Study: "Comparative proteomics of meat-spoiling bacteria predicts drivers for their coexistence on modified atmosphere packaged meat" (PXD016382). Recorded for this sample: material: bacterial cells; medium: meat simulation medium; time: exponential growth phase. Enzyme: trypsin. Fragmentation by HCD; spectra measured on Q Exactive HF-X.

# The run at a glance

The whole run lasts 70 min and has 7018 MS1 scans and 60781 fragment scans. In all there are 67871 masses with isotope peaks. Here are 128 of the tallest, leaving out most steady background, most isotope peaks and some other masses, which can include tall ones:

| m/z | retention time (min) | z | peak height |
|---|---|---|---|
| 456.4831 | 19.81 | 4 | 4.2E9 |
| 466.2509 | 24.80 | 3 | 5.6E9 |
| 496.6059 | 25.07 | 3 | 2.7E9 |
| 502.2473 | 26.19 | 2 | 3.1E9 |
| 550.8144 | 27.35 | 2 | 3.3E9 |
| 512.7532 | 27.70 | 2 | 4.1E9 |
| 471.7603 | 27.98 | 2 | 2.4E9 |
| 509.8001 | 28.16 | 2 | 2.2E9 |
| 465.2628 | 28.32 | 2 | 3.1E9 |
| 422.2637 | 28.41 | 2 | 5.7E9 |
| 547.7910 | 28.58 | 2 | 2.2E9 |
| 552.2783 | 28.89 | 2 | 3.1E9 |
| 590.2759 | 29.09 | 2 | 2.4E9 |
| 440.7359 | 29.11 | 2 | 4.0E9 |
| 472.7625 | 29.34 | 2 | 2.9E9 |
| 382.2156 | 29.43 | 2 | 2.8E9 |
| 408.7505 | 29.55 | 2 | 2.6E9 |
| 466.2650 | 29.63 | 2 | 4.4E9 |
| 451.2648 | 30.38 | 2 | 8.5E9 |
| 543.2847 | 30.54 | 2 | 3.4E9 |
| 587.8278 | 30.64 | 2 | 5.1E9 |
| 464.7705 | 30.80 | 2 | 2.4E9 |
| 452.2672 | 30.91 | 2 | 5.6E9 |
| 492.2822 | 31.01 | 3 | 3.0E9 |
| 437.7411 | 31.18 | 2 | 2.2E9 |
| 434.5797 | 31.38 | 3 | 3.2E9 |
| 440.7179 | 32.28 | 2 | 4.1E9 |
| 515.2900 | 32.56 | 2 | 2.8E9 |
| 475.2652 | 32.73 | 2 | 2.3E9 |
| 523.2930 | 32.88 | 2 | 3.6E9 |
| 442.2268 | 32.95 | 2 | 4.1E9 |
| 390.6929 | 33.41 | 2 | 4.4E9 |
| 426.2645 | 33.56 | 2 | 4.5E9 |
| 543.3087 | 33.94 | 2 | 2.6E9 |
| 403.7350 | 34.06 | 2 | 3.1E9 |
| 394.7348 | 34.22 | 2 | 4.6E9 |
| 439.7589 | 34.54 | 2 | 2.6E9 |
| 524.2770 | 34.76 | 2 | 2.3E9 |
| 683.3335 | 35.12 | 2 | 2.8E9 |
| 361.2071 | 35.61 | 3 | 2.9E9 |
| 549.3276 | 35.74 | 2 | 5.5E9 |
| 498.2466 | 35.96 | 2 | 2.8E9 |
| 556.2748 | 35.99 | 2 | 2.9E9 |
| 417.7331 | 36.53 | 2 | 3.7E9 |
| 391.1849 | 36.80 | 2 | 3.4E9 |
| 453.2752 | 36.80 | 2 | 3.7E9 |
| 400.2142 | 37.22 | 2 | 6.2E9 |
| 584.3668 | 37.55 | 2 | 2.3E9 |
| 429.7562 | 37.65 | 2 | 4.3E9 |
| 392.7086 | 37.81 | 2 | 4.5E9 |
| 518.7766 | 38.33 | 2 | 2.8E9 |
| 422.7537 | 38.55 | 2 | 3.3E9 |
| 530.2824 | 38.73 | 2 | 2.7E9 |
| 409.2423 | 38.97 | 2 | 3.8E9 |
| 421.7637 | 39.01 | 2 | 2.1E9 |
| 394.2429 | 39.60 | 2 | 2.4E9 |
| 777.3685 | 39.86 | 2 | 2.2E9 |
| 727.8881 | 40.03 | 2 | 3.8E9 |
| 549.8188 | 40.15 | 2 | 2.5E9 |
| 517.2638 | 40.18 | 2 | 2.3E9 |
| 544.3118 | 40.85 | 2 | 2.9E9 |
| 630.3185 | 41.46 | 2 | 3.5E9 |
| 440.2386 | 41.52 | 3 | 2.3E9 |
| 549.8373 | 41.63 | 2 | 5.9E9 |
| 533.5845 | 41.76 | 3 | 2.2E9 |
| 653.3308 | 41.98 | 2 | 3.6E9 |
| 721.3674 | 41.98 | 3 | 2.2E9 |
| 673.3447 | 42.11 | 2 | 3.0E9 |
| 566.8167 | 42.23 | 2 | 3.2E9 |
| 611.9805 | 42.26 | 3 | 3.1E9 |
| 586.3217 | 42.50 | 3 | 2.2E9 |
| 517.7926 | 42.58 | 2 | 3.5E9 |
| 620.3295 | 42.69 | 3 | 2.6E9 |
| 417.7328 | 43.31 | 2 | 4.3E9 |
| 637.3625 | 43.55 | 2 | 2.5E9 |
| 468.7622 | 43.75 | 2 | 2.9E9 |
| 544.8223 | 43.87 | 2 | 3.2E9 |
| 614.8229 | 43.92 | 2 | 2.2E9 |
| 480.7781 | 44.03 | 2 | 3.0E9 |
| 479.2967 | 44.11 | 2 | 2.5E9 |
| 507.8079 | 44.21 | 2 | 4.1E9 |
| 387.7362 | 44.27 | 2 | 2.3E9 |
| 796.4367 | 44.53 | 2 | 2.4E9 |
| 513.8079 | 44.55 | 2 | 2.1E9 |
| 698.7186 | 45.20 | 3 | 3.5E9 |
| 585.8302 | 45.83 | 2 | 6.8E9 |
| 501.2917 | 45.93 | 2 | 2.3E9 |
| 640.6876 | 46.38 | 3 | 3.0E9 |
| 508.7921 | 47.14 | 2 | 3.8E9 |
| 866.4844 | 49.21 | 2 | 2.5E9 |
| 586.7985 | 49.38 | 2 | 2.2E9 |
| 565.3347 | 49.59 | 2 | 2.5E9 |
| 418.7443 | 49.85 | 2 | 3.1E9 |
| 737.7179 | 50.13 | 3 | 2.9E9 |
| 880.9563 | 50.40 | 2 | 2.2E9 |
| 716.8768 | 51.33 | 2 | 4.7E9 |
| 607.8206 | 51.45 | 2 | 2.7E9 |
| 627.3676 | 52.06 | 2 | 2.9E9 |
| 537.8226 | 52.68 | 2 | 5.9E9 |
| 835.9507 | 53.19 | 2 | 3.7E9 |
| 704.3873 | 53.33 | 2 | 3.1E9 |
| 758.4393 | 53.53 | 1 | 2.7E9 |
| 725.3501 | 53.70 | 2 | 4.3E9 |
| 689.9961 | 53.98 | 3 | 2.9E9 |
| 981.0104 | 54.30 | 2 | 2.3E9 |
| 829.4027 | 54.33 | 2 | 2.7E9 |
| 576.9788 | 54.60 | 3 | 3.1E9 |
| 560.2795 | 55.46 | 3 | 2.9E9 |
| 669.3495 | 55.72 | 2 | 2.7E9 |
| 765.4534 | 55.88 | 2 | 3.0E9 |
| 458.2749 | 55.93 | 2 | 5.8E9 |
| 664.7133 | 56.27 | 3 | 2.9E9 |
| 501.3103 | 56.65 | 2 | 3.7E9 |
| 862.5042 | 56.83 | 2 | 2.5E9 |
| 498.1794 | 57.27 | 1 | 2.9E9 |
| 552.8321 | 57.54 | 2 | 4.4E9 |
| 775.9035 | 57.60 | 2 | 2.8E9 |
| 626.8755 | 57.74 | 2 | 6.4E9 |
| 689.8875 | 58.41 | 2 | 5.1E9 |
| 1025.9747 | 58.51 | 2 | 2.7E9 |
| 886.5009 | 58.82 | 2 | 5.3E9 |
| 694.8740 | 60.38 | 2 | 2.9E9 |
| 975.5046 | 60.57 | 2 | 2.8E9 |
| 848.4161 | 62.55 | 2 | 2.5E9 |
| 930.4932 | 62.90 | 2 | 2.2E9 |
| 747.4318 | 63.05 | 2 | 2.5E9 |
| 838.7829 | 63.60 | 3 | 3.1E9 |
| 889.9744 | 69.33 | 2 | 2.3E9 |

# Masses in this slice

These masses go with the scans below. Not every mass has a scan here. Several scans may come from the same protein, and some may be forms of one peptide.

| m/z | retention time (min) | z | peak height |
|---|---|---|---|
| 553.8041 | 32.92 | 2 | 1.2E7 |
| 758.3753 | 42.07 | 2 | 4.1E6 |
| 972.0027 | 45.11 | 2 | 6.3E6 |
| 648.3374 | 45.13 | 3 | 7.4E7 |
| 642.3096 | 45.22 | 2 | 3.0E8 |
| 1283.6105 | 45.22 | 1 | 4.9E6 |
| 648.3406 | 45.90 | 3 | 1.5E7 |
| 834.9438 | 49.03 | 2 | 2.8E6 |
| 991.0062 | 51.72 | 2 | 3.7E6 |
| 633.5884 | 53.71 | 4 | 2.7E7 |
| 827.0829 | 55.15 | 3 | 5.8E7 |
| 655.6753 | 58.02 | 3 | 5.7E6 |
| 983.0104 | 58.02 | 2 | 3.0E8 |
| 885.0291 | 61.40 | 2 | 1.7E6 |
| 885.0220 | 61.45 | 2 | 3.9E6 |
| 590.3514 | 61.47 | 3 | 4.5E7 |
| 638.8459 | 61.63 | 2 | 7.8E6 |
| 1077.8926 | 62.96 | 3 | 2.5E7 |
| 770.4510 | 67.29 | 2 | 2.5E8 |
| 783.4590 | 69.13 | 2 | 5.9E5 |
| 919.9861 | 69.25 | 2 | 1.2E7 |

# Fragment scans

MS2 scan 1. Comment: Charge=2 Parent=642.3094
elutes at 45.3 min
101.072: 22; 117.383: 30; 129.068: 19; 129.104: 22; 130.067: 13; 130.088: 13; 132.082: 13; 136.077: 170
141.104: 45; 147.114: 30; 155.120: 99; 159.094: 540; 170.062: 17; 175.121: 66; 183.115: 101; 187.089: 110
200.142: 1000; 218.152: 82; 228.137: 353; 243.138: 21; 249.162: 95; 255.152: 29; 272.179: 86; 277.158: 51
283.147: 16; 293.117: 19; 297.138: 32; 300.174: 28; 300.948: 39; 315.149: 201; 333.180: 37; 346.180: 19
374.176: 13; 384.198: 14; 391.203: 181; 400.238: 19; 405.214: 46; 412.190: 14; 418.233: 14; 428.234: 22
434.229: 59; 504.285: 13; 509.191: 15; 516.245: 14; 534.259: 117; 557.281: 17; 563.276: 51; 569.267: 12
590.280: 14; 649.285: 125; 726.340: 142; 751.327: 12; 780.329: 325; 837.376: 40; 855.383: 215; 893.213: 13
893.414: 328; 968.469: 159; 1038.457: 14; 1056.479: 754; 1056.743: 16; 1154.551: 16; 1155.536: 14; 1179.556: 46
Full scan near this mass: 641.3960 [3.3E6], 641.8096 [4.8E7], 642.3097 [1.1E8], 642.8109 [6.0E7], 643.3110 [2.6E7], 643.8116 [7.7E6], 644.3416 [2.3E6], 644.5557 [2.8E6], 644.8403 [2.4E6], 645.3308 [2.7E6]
Proposed peptide: NIYLMDETER
Reliability: 99%
Other possibilities: none in contention
Labelled peaks: 136.08 imm Y; 175.12 y1; 200.14 a2; 228.14 b2; 249.16 int IY-CO; 277.16 int IY; 374.18 b3-NH3; 391.20 b3; 405.21 y3; 504.29 b4; 516.25 y4-H2O; 534.26 y4; 649.29 y5; 780.33 y6; 893.41 y7; 1056.48 y8

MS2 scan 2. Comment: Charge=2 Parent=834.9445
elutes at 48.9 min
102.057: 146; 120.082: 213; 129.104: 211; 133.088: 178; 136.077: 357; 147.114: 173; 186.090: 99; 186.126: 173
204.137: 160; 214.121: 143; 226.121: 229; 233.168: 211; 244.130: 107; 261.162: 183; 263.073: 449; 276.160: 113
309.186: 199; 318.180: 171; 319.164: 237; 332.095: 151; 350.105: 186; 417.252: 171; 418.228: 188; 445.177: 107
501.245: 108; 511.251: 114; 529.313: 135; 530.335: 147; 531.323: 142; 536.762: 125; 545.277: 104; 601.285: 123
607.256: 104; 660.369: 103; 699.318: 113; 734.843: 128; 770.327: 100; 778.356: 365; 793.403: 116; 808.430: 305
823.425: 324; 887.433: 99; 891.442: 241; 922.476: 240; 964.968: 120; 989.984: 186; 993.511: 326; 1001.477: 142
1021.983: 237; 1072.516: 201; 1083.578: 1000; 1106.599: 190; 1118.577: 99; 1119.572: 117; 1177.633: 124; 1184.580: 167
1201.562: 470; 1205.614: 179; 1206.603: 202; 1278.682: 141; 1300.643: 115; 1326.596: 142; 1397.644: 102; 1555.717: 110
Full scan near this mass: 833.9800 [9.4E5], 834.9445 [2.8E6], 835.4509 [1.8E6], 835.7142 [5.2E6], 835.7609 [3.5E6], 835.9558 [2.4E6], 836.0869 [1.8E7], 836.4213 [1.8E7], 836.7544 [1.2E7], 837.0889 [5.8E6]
Proposed peptide: ATAFTALANPTVNSYK
Reliability: 99%
Other possibilities: none in contention
Labelled peaks: 120.08 imm F; 129.10 y1-H2O; 136.08 imm Y; 147.11 y1; 226.12 b3-H2O; 244.13 b3; 511.25 y4; 545.28 b6-H2O; 808.43 y7; 922.48 y8; 993.51 y9; 1106.60 y10; 1177.63 y11; 1278.68 y12

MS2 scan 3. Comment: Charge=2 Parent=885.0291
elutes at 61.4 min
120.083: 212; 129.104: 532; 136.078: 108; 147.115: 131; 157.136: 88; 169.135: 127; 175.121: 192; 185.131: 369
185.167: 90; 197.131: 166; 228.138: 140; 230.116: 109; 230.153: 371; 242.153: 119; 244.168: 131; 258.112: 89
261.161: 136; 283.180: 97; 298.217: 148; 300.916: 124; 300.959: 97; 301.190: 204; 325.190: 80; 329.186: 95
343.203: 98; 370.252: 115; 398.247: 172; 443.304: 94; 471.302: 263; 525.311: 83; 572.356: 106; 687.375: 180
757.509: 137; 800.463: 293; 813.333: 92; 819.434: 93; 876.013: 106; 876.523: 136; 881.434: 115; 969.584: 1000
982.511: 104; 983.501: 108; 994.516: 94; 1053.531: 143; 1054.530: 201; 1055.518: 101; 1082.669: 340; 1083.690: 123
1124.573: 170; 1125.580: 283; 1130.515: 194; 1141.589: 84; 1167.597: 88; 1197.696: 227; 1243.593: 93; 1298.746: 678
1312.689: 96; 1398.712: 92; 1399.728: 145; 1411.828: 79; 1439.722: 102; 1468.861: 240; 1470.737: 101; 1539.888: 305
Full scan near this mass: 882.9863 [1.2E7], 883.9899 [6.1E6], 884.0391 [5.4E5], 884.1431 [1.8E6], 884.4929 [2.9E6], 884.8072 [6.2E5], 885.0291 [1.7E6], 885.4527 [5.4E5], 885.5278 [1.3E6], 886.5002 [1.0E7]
Proposed peptide: TKAGITDLPDTLLAAIR
Reliability: 90%
Other possibilities: none in contention
Labelled peaks: 157.14 int LA-CO; 175.12 y1; 185.13 int LA; 230.15 b2; 242.15 int AGI; 283.18 b3-H2O; 298.22 int LLA; 301.19 b3; 343.20 int AGIT; 370.25 int KAGI; 443.30 a5; 471.30 b5; 687.38 b7; 757.51 y7; 800.46 b8; 876.01 p-H2O^2+; 969.58 y9; 1082.67 y10; 1197.70 y11; 1298.75 y12; 1411.83 y13; 1468.86 y14; 1539.89 y15

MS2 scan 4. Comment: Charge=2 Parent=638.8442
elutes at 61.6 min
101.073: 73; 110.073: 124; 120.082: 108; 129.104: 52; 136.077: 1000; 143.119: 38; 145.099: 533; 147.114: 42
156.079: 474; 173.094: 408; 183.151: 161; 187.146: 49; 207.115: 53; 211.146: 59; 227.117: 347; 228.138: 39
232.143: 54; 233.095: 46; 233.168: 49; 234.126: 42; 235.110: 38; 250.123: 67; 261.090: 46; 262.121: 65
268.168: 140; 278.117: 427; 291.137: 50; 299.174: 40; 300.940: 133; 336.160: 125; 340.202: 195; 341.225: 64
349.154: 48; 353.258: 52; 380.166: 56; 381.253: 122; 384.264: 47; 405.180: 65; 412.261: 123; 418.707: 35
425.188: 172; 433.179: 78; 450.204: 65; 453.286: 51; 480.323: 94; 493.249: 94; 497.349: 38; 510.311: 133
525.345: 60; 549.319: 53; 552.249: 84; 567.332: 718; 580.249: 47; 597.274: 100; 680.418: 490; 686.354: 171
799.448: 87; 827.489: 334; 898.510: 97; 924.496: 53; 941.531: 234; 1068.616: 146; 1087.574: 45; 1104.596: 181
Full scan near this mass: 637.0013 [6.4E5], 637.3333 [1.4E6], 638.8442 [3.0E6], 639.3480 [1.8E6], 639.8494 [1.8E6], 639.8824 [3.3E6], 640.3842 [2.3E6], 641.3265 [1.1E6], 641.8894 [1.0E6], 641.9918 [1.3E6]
Proposed peptide: TAYNFLGGLLAH
Reliability: 99%
Other possibilities: none in contention
Labelled peaks: 110.07 imm H; 120.08 imm F; 136.08 imm Y; 145.10 a2; 156.08 y1; 173.09 b2; 207.12 int AY-CO; 227.12 y2; 228.14 int LGG; 234.13 int NF-CO; 235.11 int AY; 250.12 int YN-CO; 262.12 int NF; 278.12 int YN; 336.16 b3; 340.20 y3; 341.23 int LGGL; 349.15 int AYN; 425.19 int YNF; 433.18 b4-NH3; 450.20 b4; 453.29 y4; 510.31 y5; 567.33 y6; 580.25 b5-NH3; 597.27 b5; 680.42 y7; 827.49 y8; 941.53 y9; 1087.57 y10-NH3; 1104.60 y10

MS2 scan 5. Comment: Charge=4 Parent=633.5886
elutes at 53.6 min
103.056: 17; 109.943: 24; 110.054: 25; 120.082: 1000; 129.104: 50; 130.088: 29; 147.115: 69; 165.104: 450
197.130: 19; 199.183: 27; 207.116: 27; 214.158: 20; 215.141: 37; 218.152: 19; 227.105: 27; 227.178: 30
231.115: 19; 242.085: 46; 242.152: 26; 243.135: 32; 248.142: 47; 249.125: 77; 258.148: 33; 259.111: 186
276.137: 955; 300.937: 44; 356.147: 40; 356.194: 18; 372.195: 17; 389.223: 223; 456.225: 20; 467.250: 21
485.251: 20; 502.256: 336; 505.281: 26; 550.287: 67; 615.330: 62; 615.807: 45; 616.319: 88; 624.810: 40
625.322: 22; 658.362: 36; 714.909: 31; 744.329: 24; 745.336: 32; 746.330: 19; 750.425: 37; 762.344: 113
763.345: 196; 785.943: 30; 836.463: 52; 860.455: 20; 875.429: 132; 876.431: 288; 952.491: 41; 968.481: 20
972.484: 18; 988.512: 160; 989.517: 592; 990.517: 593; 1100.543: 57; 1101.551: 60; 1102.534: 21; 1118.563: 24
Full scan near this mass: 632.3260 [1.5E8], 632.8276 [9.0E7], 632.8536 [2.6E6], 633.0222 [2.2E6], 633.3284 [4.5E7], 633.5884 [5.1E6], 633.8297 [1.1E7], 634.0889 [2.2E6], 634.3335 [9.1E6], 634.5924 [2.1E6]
Proposed peptide: ELTNDSTVTAAIGSHIADKFIEAK
Reliability: 90%
Other possibilities: none in contention
Labelled peaks: 120.08 imm F; 129.10 y1-H2O; 130.09 y1-NH3; 147.12 y1; 215.14 a2; 218.15 y2; 243.14 b2; 658.36 y12^2+; 714.91 y13^2+; 750.43 y14^2+; 785.94 y15^2+; 836.46 y16^2+

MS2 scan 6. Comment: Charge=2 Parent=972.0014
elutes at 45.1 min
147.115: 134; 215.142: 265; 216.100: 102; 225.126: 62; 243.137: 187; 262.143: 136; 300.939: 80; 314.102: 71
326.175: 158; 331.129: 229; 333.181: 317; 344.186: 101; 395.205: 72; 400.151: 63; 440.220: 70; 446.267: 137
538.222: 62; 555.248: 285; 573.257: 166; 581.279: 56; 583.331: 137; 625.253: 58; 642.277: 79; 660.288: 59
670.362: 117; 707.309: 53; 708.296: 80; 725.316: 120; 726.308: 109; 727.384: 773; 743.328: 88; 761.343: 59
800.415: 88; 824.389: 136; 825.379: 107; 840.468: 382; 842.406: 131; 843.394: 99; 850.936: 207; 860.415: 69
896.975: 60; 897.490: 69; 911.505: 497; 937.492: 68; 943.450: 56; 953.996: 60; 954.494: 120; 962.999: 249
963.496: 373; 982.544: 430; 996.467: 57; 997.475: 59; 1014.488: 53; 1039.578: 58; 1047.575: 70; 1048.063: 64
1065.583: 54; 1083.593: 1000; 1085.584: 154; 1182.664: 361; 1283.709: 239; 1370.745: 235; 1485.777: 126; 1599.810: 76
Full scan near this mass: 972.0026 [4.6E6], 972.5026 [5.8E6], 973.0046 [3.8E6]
Proposed peptide: ELTNDSTVTAAIGSHIADK
Reliability: 99%
Other possibilities: none in contention
Labelled peaks: 147.12 y1; 215.14 a2; 216.10 int TN; 225.13 b2-H2O; 243.14 b2; 262.14 y2; 326.18 b3-H2O; 331.13 int TND; 333.18 y3; 344.19 b3; 440.22 b4-H2O; 446.27 y4; 555.25 b5-H2O; 573.26 b5; 583.33 y5; 642.28 b6-H2O; 660.29 b6; 670.36 y6; 727.38 y7; 743.33 b7-H2O; 761.34 b7; 800.42 y16^2+; 840.47 y8; 842.41 b8-H2O; 850.94 y17^2+; 860.42 b8; 911.51 y9; 943.45 b9-H2O; 963.00 p-H2O^2+; 963.50 p-NH3^2+; 982.54 y10; 1014.49 b10-H2O; 1065.58 y11-H2O; 1083.59 y11; 1182.66 y12; 1283.71 y13; 1370.75 y14; 1485.78 y15; 1599.81 y16

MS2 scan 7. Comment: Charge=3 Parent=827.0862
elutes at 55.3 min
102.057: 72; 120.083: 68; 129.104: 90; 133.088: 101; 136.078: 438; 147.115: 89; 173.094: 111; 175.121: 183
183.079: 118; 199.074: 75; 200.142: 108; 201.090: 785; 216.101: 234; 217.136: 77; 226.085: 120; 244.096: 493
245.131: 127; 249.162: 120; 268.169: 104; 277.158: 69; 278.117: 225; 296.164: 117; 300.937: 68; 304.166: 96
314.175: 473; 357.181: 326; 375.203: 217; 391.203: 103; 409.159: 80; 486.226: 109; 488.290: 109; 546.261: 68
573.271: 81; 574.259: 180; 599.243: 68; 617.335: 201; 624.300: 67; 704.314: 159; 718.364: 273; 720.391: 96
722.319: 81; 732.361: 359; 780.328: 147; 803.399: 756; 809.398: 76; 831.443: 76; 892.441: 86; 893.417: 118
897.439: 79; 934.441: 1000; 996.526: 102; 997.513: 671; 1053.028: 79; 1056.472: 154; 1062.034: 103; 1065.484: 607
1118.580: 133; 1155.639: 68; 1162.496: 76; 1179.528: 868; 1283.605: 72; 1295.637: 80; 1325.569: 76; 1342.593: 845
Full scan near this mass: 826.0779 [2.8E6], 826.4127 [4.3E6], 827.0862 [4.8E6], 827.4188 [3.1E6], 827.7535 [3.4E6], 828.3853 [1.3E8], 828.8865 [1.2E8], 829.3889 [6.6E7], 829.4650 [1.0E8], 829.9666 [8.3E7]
Relative to scan 1, the neutral mass is about 1195.63 Da heavier. Recurring here: that scan's y1, y6, y7 and y8.
Proposed peptide: NELEPLASVDKNIYLMDETER
Reliability: 99%
Other possibilities: none in contention
Labelled peaks: 102.06 imm E; 136.08 imm Y; 175.12 y1; 216.10 a2; 226.09 b2-H2O; 244.10 b2; 304.17 y2; 357.18 b3; 391.20 int NIY; 486.23 b4; 780.33 y6; 892.44 y15^2+; 893.42 y7; 997.51 y17^2+; 1053.03 y18-H2O^2+; 1056.47 y8; 1062.03 y18^2+; 1118.58 y19^2+; 1283.61 y10

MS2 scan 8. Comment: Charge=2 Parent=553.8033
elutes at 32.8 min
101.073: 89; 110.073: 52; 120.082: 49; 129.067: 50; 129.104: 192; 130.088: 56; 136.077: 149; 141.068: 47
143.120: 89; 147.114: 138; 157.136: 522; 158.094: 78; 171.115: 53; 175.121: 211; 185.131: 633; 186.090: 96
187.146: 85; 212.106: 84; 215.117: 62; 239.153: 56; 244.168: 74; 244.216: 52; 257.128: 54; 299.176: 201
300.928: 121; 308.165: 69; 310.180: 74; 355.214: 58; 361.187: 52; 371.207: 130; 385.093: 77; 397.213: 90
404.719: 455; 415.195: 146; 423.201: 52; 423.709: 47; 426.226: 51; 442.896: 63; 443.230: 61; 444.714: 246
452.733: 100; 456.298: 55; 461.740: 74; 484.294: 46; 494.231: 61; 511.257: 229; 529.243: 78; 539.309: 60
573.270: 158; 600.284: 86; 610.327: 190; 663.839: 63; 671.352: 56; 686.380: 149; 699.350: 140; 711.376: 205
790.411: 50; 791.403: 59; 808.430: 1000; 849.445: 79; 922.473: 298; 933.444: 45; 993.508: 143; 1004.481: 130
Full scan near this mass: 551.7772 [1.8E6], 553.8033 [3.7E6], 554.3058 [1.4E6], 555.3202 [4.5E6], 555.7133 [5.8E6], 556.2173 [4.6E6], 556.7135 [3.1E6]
Against scan 2, the neutral mass is about 562.28 Da lighter. The peaks in common include scan 2's y1, y4, y7, y8 and y9.
Proposed peptide: LANPTVNSYK
Reliability: 99%
Other possibilities: none in contention
Labelled peaks: 129.10 y1-H2O; 130.09 y1-NH3; 136.08 imm Y; 147.11 y1; 157.14 a2; 158.09 int AN-CO; 185.13 b2; 186.09 int AN; 212.11 int NP; 299.18 b3; 310.18 y2; 397.21 y3; 404.72 y7^2+; 452.73 y8-H2O^2+; 461.74 y8^2+; 494.23 y4-NH3; 511.26 y4; 610.33 y5; 711.38 y6; 791.40 y7-NH3; 808.43 y7; 922.47 y8; 993.51 y9

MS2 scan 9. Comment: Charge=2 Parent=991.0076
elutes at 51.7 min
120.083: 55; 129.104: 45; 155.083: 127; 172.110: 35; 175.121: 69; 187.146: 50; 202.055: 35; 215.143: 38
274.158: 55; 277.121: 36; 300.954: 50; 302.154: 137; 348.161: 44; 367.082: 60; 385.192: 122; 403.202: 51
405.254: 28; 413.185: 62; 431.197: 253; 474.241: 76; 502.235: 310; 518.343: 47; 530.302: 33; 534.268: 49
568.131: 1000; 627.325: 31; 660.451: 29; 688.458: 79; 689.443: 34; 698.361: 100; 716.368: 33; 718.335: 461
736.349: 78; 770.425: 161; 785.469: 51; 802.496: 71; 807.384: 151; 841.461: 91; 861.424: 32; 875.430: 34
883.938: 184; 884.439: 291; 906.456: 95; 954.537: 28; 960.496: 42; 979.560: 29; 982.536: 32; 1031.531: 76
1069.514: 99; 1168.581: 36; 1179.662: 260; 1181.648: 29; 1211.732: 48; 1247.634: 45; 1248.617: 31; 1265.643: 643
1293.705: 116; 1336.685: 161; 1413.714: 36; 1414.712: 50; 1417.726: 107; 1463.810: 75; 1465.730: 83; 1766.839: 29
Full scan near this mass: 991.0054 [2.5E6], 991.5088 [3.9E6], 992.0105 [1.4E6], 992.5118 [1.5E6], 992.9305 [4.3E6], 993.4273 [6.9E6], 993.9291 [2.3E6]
Proposed peptide: LTPGFEAPVYVAW(+15.99)SASNR
Reliability: 90%
Other possibilities: none in contention
Labelled peaks: 120.08 imm F; 175.12 y1; 187.15 a2; 215.14 b2; 302.15 int PGF; 348.16 int FEA; 403.20 int TPGF; 431.20 int PGFE; 502.24 int PGFEA; 530.30 int PVYVA; 534.27 y5; 627.33 b6-H2O; 698.36 b7-H2O; 716.37 b7; 718.34 y6-H2O; 736.35 y6; 807.38 y7; 875.43 y16-NH3^2+; 883.94 y16^2+; 884.44 y16^2+ isotope; 906.46 y8; 1069.51 y9; 1168.58 y10; 1247.63 y11-H2O; 1248.62 y11-NH3; 1265.64 y11; 1336.69 y12; 1465.73 y13; 1766.84 y16

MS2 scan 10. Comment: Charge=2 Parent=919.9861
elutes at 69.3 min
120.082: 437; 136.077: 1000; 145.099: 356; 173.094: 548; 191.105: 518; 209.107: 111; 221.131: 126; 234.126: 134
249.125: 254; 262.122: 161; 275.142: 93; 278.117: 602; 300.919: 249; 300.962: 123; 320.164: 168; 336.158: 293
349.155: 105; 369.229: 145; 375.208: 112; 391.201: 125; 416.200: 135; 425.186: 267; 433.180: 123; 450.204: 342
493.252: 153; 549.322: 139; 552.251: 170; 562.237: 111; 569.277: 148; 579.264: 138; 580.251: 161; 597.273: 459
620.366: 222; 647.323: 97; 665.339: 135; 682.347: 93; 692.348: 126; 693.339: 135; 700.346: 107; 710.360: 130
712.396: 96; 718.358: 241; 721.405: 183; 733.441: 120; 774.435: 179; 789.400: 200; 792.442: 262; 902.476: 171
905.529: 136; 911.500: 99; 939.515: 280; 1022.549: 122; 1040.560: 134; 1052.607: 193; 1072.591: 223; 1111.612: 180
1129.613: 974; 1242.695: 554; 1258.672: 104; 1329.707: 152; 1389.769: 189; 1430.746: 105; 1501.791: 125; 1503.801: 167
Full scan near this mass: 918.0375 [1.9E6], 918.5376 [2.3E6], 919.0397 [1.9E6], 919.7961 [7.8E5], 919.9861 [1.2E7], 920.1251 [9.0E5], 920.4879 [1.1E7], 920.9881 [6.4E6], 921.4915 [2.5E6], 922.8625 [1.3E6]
Against scan 4, the neutral mass is about 562.28 Da heavier. Recurring here: scan 4's b2, b3, b4 and b5. Moved by the same mass: that scan's y1 to 718.36 (y7 here), y2 to 789.40 (y8 here), y3 to 902.48 (y9 here), y5 to 1072.59 (y11 here), y6 to 1129.61 (y12 here).
Proposed peptide: TAYNFLGGLLAHATAFTA
Reliability: 99%
Other possibilities: none in contention
Labelled peaks: 120.08 imm F; 136.08 imm Y; 145.10 a2; 173.09 b2; 191.11 y2; 209.11 int AH; 221.13 int FT-CO; 234.13 int NF-CO; 249.13 int FT; 262.12 int NF; 278.12 int YN; 320.16 y3-H2O; 336.16 b3; 349.16 int AYN; 375.21 int NFL; 391.20 y4-H2O; 425.19 int YNF; 433.18 b4-NH3; 450.20 b4; 569.28 a5; 579.26 b5-H2O; 580.25 b5-NH3; 597.27 b5; 692.35 b6-H2O; 693.34 b6-NH3; 700.35 y7-H2O; 710.36 b6; 718.36 y7; 789.40 y8; 902.48 y9; 1072.59 y11; 1111.61 y12-H2O; 1129.61 y12; 1242.70 y13; 1258.67 b12; 1329.71 b13; 1389.77 y14; 1430.75 b14; 1501.79 b15; 1503.80 y15

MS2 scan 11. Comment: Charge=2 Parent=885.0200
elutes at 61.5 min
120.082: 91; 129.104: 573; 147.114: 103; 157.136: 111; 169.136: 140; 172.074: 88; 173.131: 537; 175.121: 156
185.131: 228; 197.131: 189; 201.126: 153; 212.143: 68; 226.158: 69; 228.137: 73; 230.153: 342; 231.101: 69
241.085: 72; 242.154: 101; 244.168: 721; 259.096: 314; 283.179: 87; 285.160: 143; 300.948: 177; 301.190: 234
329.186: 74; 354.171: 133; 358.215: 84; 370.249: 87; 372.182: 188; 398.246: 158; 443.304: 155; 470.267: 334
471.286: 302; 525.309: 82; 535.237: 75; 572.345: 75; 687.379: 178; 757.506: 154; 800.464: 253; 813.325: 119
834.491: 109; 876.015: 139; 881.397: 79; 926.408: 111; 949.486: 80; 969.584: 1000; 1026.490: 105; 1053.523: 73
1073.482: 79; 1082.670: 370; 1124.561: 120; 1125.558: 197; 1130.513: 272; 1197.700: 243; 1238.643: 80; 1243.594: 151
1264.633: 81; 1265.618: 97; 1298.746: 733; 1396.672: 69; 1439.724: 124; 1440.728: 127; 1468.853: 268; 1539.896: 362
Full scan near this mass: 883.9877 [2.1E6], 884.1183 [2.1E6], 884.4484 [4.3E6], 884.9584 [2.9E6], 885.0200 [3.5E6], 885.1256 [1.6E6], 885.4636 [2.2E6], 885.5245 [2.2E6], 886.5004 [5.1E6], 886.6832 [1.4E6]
The same precursor as scan 3 and at about the same time. Shared peaks include scan 3's y1, y7, y9, y10, y11, y12, y14 and y15.
Proposed peptide: TKAGITDLPDTLLAAIR
Reliability: 99%
Other possibilities: none in contention
Labelled peaks: 157.14 int LA-CO; 175.12 y1; 185.13 int LA; 212.14 b2-H2O; 230.15 b2; 242.15 int AGI; 283.18 b3-H2O; 301.19 b3; 358.22 b4; 370.25 int KAGI; 572.35 b6; 687.38 b7; 757.51 y7; 800.46 b8; 834.49 y16^2+; 876.02 p-H2O^2+; 969.58 y9; 1082.67 y10; 1197.70 y11; 1298.75 y12; 1468.85 y14; 1539.90 y15

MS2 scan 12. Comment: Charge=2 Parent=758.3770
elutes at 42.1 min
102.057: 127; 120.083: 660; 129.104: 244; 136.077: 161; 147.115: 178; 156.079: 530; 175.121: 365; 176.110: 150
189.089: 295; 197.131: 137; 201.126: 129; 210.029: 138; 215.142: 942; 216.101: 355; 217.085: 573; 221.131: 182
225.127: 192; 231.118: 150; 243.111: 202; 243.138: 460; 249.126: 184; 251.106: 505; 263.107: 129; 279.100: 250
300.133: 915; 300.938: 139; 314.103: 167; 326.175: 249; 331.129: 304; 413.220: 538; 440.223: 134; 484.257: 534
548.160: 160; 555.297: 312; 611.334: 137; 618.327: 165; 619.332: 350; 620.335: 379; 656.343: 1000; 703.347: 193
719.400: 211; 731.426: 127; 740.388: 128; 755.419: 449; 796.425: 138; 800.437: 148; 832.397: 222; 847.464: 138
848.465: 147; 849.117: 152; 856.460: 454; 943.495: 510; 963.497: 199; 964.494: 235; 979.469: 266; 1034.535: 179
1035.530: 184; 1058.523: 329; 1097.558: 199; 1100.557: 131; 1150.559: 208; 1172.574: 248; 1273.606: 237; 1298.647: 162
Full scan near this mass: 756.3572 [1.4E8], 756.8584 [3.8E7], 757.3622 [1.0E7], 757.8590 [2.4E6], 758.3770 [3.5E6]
Compared with scan 6, the neutral mass is about 427.25 Da lighter. Recurring here: scan 6's b2. Moved by the same mass: scan 6's y5 to 156.08 (y1 here), y6 to 243.11 (y2 here), y7 to 300.13 (y3 here), y8 to 413.22 (y4 here), y9 to 484.26 (y5 here).
Proposed peptide: ELTNDSTVTAAIGSH
Reliability: 99%
Other possibilities: none in contention
Labelled peaks: 102.06 a1; 156.08 y1; 189.09 int ST; 201.13 int TV; 215.14 a2; 216.10 int TN; 225.13 b2-H2O; 243.11 y2; 243.14 b2; 300.13 y3; 326.18 b3-H2O; 331.13 int TND; 413.22 y4; 440.22 b4-H2O; 484.26 y5; 555.30 y6; 656.34 y7; 755.42 y8; 856.46 y9; 943.50 y10; 1058.52 y11; 1172.57 y12; 1273.61 y13

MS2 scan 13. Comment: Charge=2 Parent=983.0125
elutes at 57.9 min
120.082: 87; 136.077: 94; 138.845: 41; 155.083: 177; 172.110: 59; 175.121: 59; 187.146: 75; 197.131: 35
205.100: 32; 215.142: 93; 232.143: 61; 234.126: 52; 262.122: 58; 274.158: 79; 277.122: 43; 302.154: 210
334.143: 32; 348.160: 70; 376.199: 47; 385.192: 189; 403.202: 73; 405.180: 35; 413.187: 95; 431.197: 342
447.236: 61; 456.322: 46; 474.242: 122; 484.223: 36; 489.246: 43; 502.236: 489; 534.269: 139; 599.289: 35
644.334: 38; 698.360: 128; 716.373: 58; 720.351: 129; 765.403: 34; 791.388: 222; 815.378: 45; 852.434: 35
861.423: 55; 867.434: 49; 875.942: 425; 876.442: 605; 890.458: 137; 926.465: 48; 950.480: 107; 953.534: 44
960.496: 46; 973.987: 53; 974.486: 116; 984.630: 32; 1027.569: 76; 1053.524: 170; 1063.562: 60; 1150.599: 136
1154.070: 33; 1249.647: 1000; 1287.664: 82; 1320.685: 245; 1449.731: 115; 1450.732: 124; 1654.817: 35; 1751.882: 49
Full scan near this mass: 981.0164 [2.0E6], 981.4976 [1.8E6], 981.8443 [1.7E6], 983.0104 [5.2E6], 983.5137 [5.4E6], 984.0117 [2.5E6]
Compared with scan 9, the neutral mass is about 15.99 Da lighter. Recurring here: that scan's b2, b7, y1 and y5. Shifted by that mass: that scan's y6 to 720.35, y7 to 791.39, y8 to 890.46, y9 to 1053.52, y11 to 1249.65.
Proposed peptide: LTPGFEAPVYVAWSASNR
Reliability: 99%
Other possibilities: none in contention
Labelled peaks: 120.08 imm F; 136.08 imm Y; 155.08 int PG; 175.12 y1; 187.15 a2; 197.13 b2-H2O; 205.10 int GF; 215.14 b2; 277.12 int FE; 302.15 int PGF; 334.14 int GFE; 348.16 int FEA; 376.20 y3; 403.20 int TPGF; 405.18 int GFEA; 431.20 int PGFE; 447.24 y4; 502.24 int PGFEA; 534.27 y5; 599.29 int PGFEAP; 698.36 b7-H2O; 716.37 b7; 720.35 y6; 791.39 y7; 867.43 y16-NH3^2+; 875.94 y16^2+; 876.44 y16^2+ isotope; 890.46 y8; 926.47 y17^2+; 974.49 p-NH3^2+; 1053.52 y9; 1249.65 y11; 1320.69 y12; 1449.73 y13; 1450.73 y13 isotope

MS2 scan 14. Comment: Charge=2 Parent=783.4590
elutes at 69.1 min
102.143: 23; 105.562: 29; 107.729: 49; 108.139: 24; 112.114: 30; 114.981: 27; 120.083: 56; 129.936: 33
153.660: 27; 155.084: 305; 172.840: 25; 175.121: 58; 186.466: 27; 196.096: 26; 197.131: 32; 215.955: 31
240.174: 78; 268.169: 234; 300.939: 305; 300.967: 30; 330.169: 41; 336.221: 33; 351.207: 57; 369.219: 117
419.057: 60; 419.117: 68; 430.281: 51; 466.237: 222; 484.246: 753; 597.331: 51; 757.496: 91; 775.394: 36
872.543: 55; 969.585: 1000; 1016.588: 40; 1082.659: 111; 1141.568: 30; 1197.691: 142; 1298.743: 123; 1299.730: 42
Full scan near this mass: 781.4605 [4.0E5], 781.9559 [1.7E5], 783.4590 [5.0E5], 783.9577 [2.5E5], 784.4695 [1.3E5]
Compared with scan 11, this peptide measures about 203.12 Da lighter. The peaks in common include that scan's y1, y7, y9, y10, y11 and y12. Shifted by that mass: that scan's b6 to 369.22 (b4 here), b7 to 484.25 (b5 here), b8 to 597.33 (b6 here).
Proposed peptide: (+26.02)-AGITDLPDTLLAAIR
Reliability: 90%
Other possibilities: none in contention
Labelled peaks: 155.08 b2; 175.12 y1; 240.17 a3; 268.17 b3; 330.17 int ITD; 351.21 b4-H2O; 369.22 b4; 430.28 y4; 466.24 b5-H2O; 484.25 b5; 597.33 b6; 757.50 y7; 872.54 y8; 969.59 y9; 1082.66 y10; 1197.69 y11; 1298.74 y12

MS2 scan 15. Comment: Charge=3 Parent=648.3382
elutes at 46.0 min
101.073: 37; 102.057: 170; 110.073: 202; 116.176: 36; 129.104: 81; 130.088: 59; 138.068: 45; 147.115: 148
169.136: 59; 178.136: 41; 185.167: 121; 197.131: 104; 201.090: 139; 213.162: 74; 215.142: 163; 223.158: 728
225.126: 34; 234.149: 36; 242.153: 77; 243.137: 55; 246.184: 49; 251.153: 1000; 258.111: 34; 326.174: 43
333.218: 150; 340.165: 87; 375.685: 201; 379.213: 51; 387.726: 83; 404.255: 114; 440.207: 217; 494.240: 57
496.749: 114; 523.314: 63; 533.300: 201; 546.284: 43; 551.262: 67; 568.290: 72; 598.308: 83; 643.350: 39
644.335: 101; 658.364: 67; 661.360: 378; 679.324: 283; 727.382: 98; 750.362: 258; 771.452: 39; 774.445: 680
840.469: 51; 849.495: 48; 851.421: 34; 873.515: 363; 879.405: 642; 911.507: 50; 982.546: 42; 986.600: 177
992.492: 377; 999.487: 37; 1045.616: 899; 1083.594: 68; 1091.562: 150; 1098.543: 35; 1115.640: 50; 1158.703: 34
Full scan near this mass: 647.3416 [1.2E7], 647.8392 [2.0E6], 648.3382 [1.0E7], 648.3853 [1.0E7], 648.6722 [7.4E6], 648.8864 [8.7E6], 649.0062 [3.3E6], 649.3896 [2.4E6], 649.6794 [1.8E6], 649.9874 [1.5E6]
The same neutral mass as scan 6, at another charge. Recurring here: that scan's b2, y1, y7, y8, y9, y10 and y11.
Proposed peptide: ELTNDSTVTAAIGSHIADK
Reliability: 90%
Other possibilities: none in contention
Labelled peaks: 102.06 a1; 110.07 imm H; 129.10 y1-H2O; 130.09 y1-NH3; 147.12 y1; 215.14 a2; 225.13 b2-H2O; 243.14 b2; 326.17 b3-H2O; 533.30 y11-H2O^2+; 727.38 y7; 840.47 y8; 911.51 y9; 982.55 y10; 1083.59 y11

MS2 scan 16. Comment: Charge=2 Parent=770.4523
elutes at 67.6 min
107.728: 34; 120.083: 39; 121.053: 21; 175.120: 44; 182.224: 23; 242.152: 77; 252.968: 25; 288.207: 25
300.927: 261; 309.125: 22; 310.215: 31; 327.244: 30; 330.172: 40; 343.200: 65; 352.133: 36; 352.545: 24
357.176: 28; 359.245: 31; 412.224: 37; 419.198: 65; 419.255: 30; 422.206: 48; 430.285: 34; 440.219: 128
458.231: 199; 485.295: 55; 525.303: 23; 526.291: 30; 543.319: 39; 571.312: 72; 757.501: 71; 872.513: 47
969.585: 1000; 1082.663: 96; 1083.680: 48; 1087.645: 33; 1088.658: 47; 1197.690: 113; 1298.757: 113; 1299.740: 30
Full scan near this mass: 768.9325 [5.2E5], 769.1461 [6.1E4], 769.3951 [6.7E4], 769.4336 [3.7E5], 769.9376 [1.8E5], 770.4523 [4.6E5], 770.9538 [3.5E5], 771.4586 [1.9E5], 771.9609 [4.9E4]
Against scan 14, the neutral mass is about 26.01 Da lighter. Recurring here: that scan's y1, y4, y7, y9, y10, y11 and y12. Shifted by that mass: that scan's b3 to 242.15, b4 to 343.20, b5 to 458.23, b6 to 571.31.
Proposed peptide: AGITDLPDTLLAAIR
Reliability: 99%
Other possibilities: none in contention
Labelled peaks: 175.12 y1; 242.15 b3; 288.21 y2; 330.17 int ITD; 343.20 b4; 359.25 y3; 430.29 y4; 440.22 b5-H2O; 458.23 b5; 485.30 y9^2+; 543.32 a6; 571.31 b6; 757.50 y7; 872.51 y8; 969.59 y9; 1082.66 y10; 1197.69 y11; 1298.76 y12

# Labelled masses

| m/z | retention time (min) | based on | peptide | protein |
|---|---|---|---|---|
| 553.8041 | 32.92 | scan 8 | LANPTVNSYK | glnA |
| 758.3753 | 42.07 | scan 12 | ELTNDSTVTAAIGSH | glnA |
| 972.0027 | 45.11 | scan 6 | ELTNDSTVTAAIGSHIADK | glnA |
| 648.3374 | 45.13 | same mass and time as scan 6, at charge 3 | ELTNDSTVTAAIGSHIADK | glnA |
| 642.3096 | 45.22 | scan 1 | NIYLMDETER | glnA |
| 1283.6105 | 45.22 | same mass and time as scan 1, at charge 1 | NIYLMDETER | glnA |
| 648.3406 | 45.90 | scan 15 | ELTNDSTVTAAIGSHIADK | glnA |
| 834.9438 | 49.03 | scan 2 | ATAFTALANPTVNSYK | glnA |
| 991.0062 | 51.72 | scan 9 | LTPGFEAPVYVAW(+15.99)SASNR | glnA |
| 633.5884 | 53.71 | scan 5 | ELTNDSTVTAAIGSHIADKFIEAK | glnA |
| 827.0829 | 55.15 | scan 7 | NELEPLASVDKNIYLMDETER | glnA |
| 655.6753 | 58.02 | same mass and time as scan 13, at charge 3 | LTPGFEAPVYVAWSASNR | glnA |
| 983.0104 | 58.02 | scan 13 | LTPGFEAPVYVAWSASNR | glnA |
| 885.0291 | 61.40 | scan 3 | TKAGITDLPDTLLAAIR | glnA |
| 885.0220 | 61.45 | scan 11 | TKAGITDLPDTLLAAIR | glnA |
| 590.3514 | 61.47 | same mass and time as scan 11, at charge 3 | TKAGITDLPDTLLAAIR | glnA |
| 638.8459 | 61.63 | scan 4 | TAYNFLGGLLAH | glnA |
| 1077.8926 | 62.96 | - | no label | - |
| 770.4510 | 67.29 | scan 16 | AGITDLPDTLLAAIR | glnA |
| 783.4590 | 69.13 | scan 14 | (+26.02)-AGITDLPDTLLAAIR | glnA |
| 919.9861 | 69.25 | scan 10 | TAYNFLGGLLAHATAFTA | glnA |

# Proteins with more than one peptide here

- Scans 1, 2, 3, 4, 5, 6, 7, 8, 9, 10, 11, 12, 13, 14, 15 and 16: 12 peptides of Glutamine synthetase (glnA, A0AB35FXQ4). These scans cover residues 274-301, 303-320 and 364-425 of its 448 residues.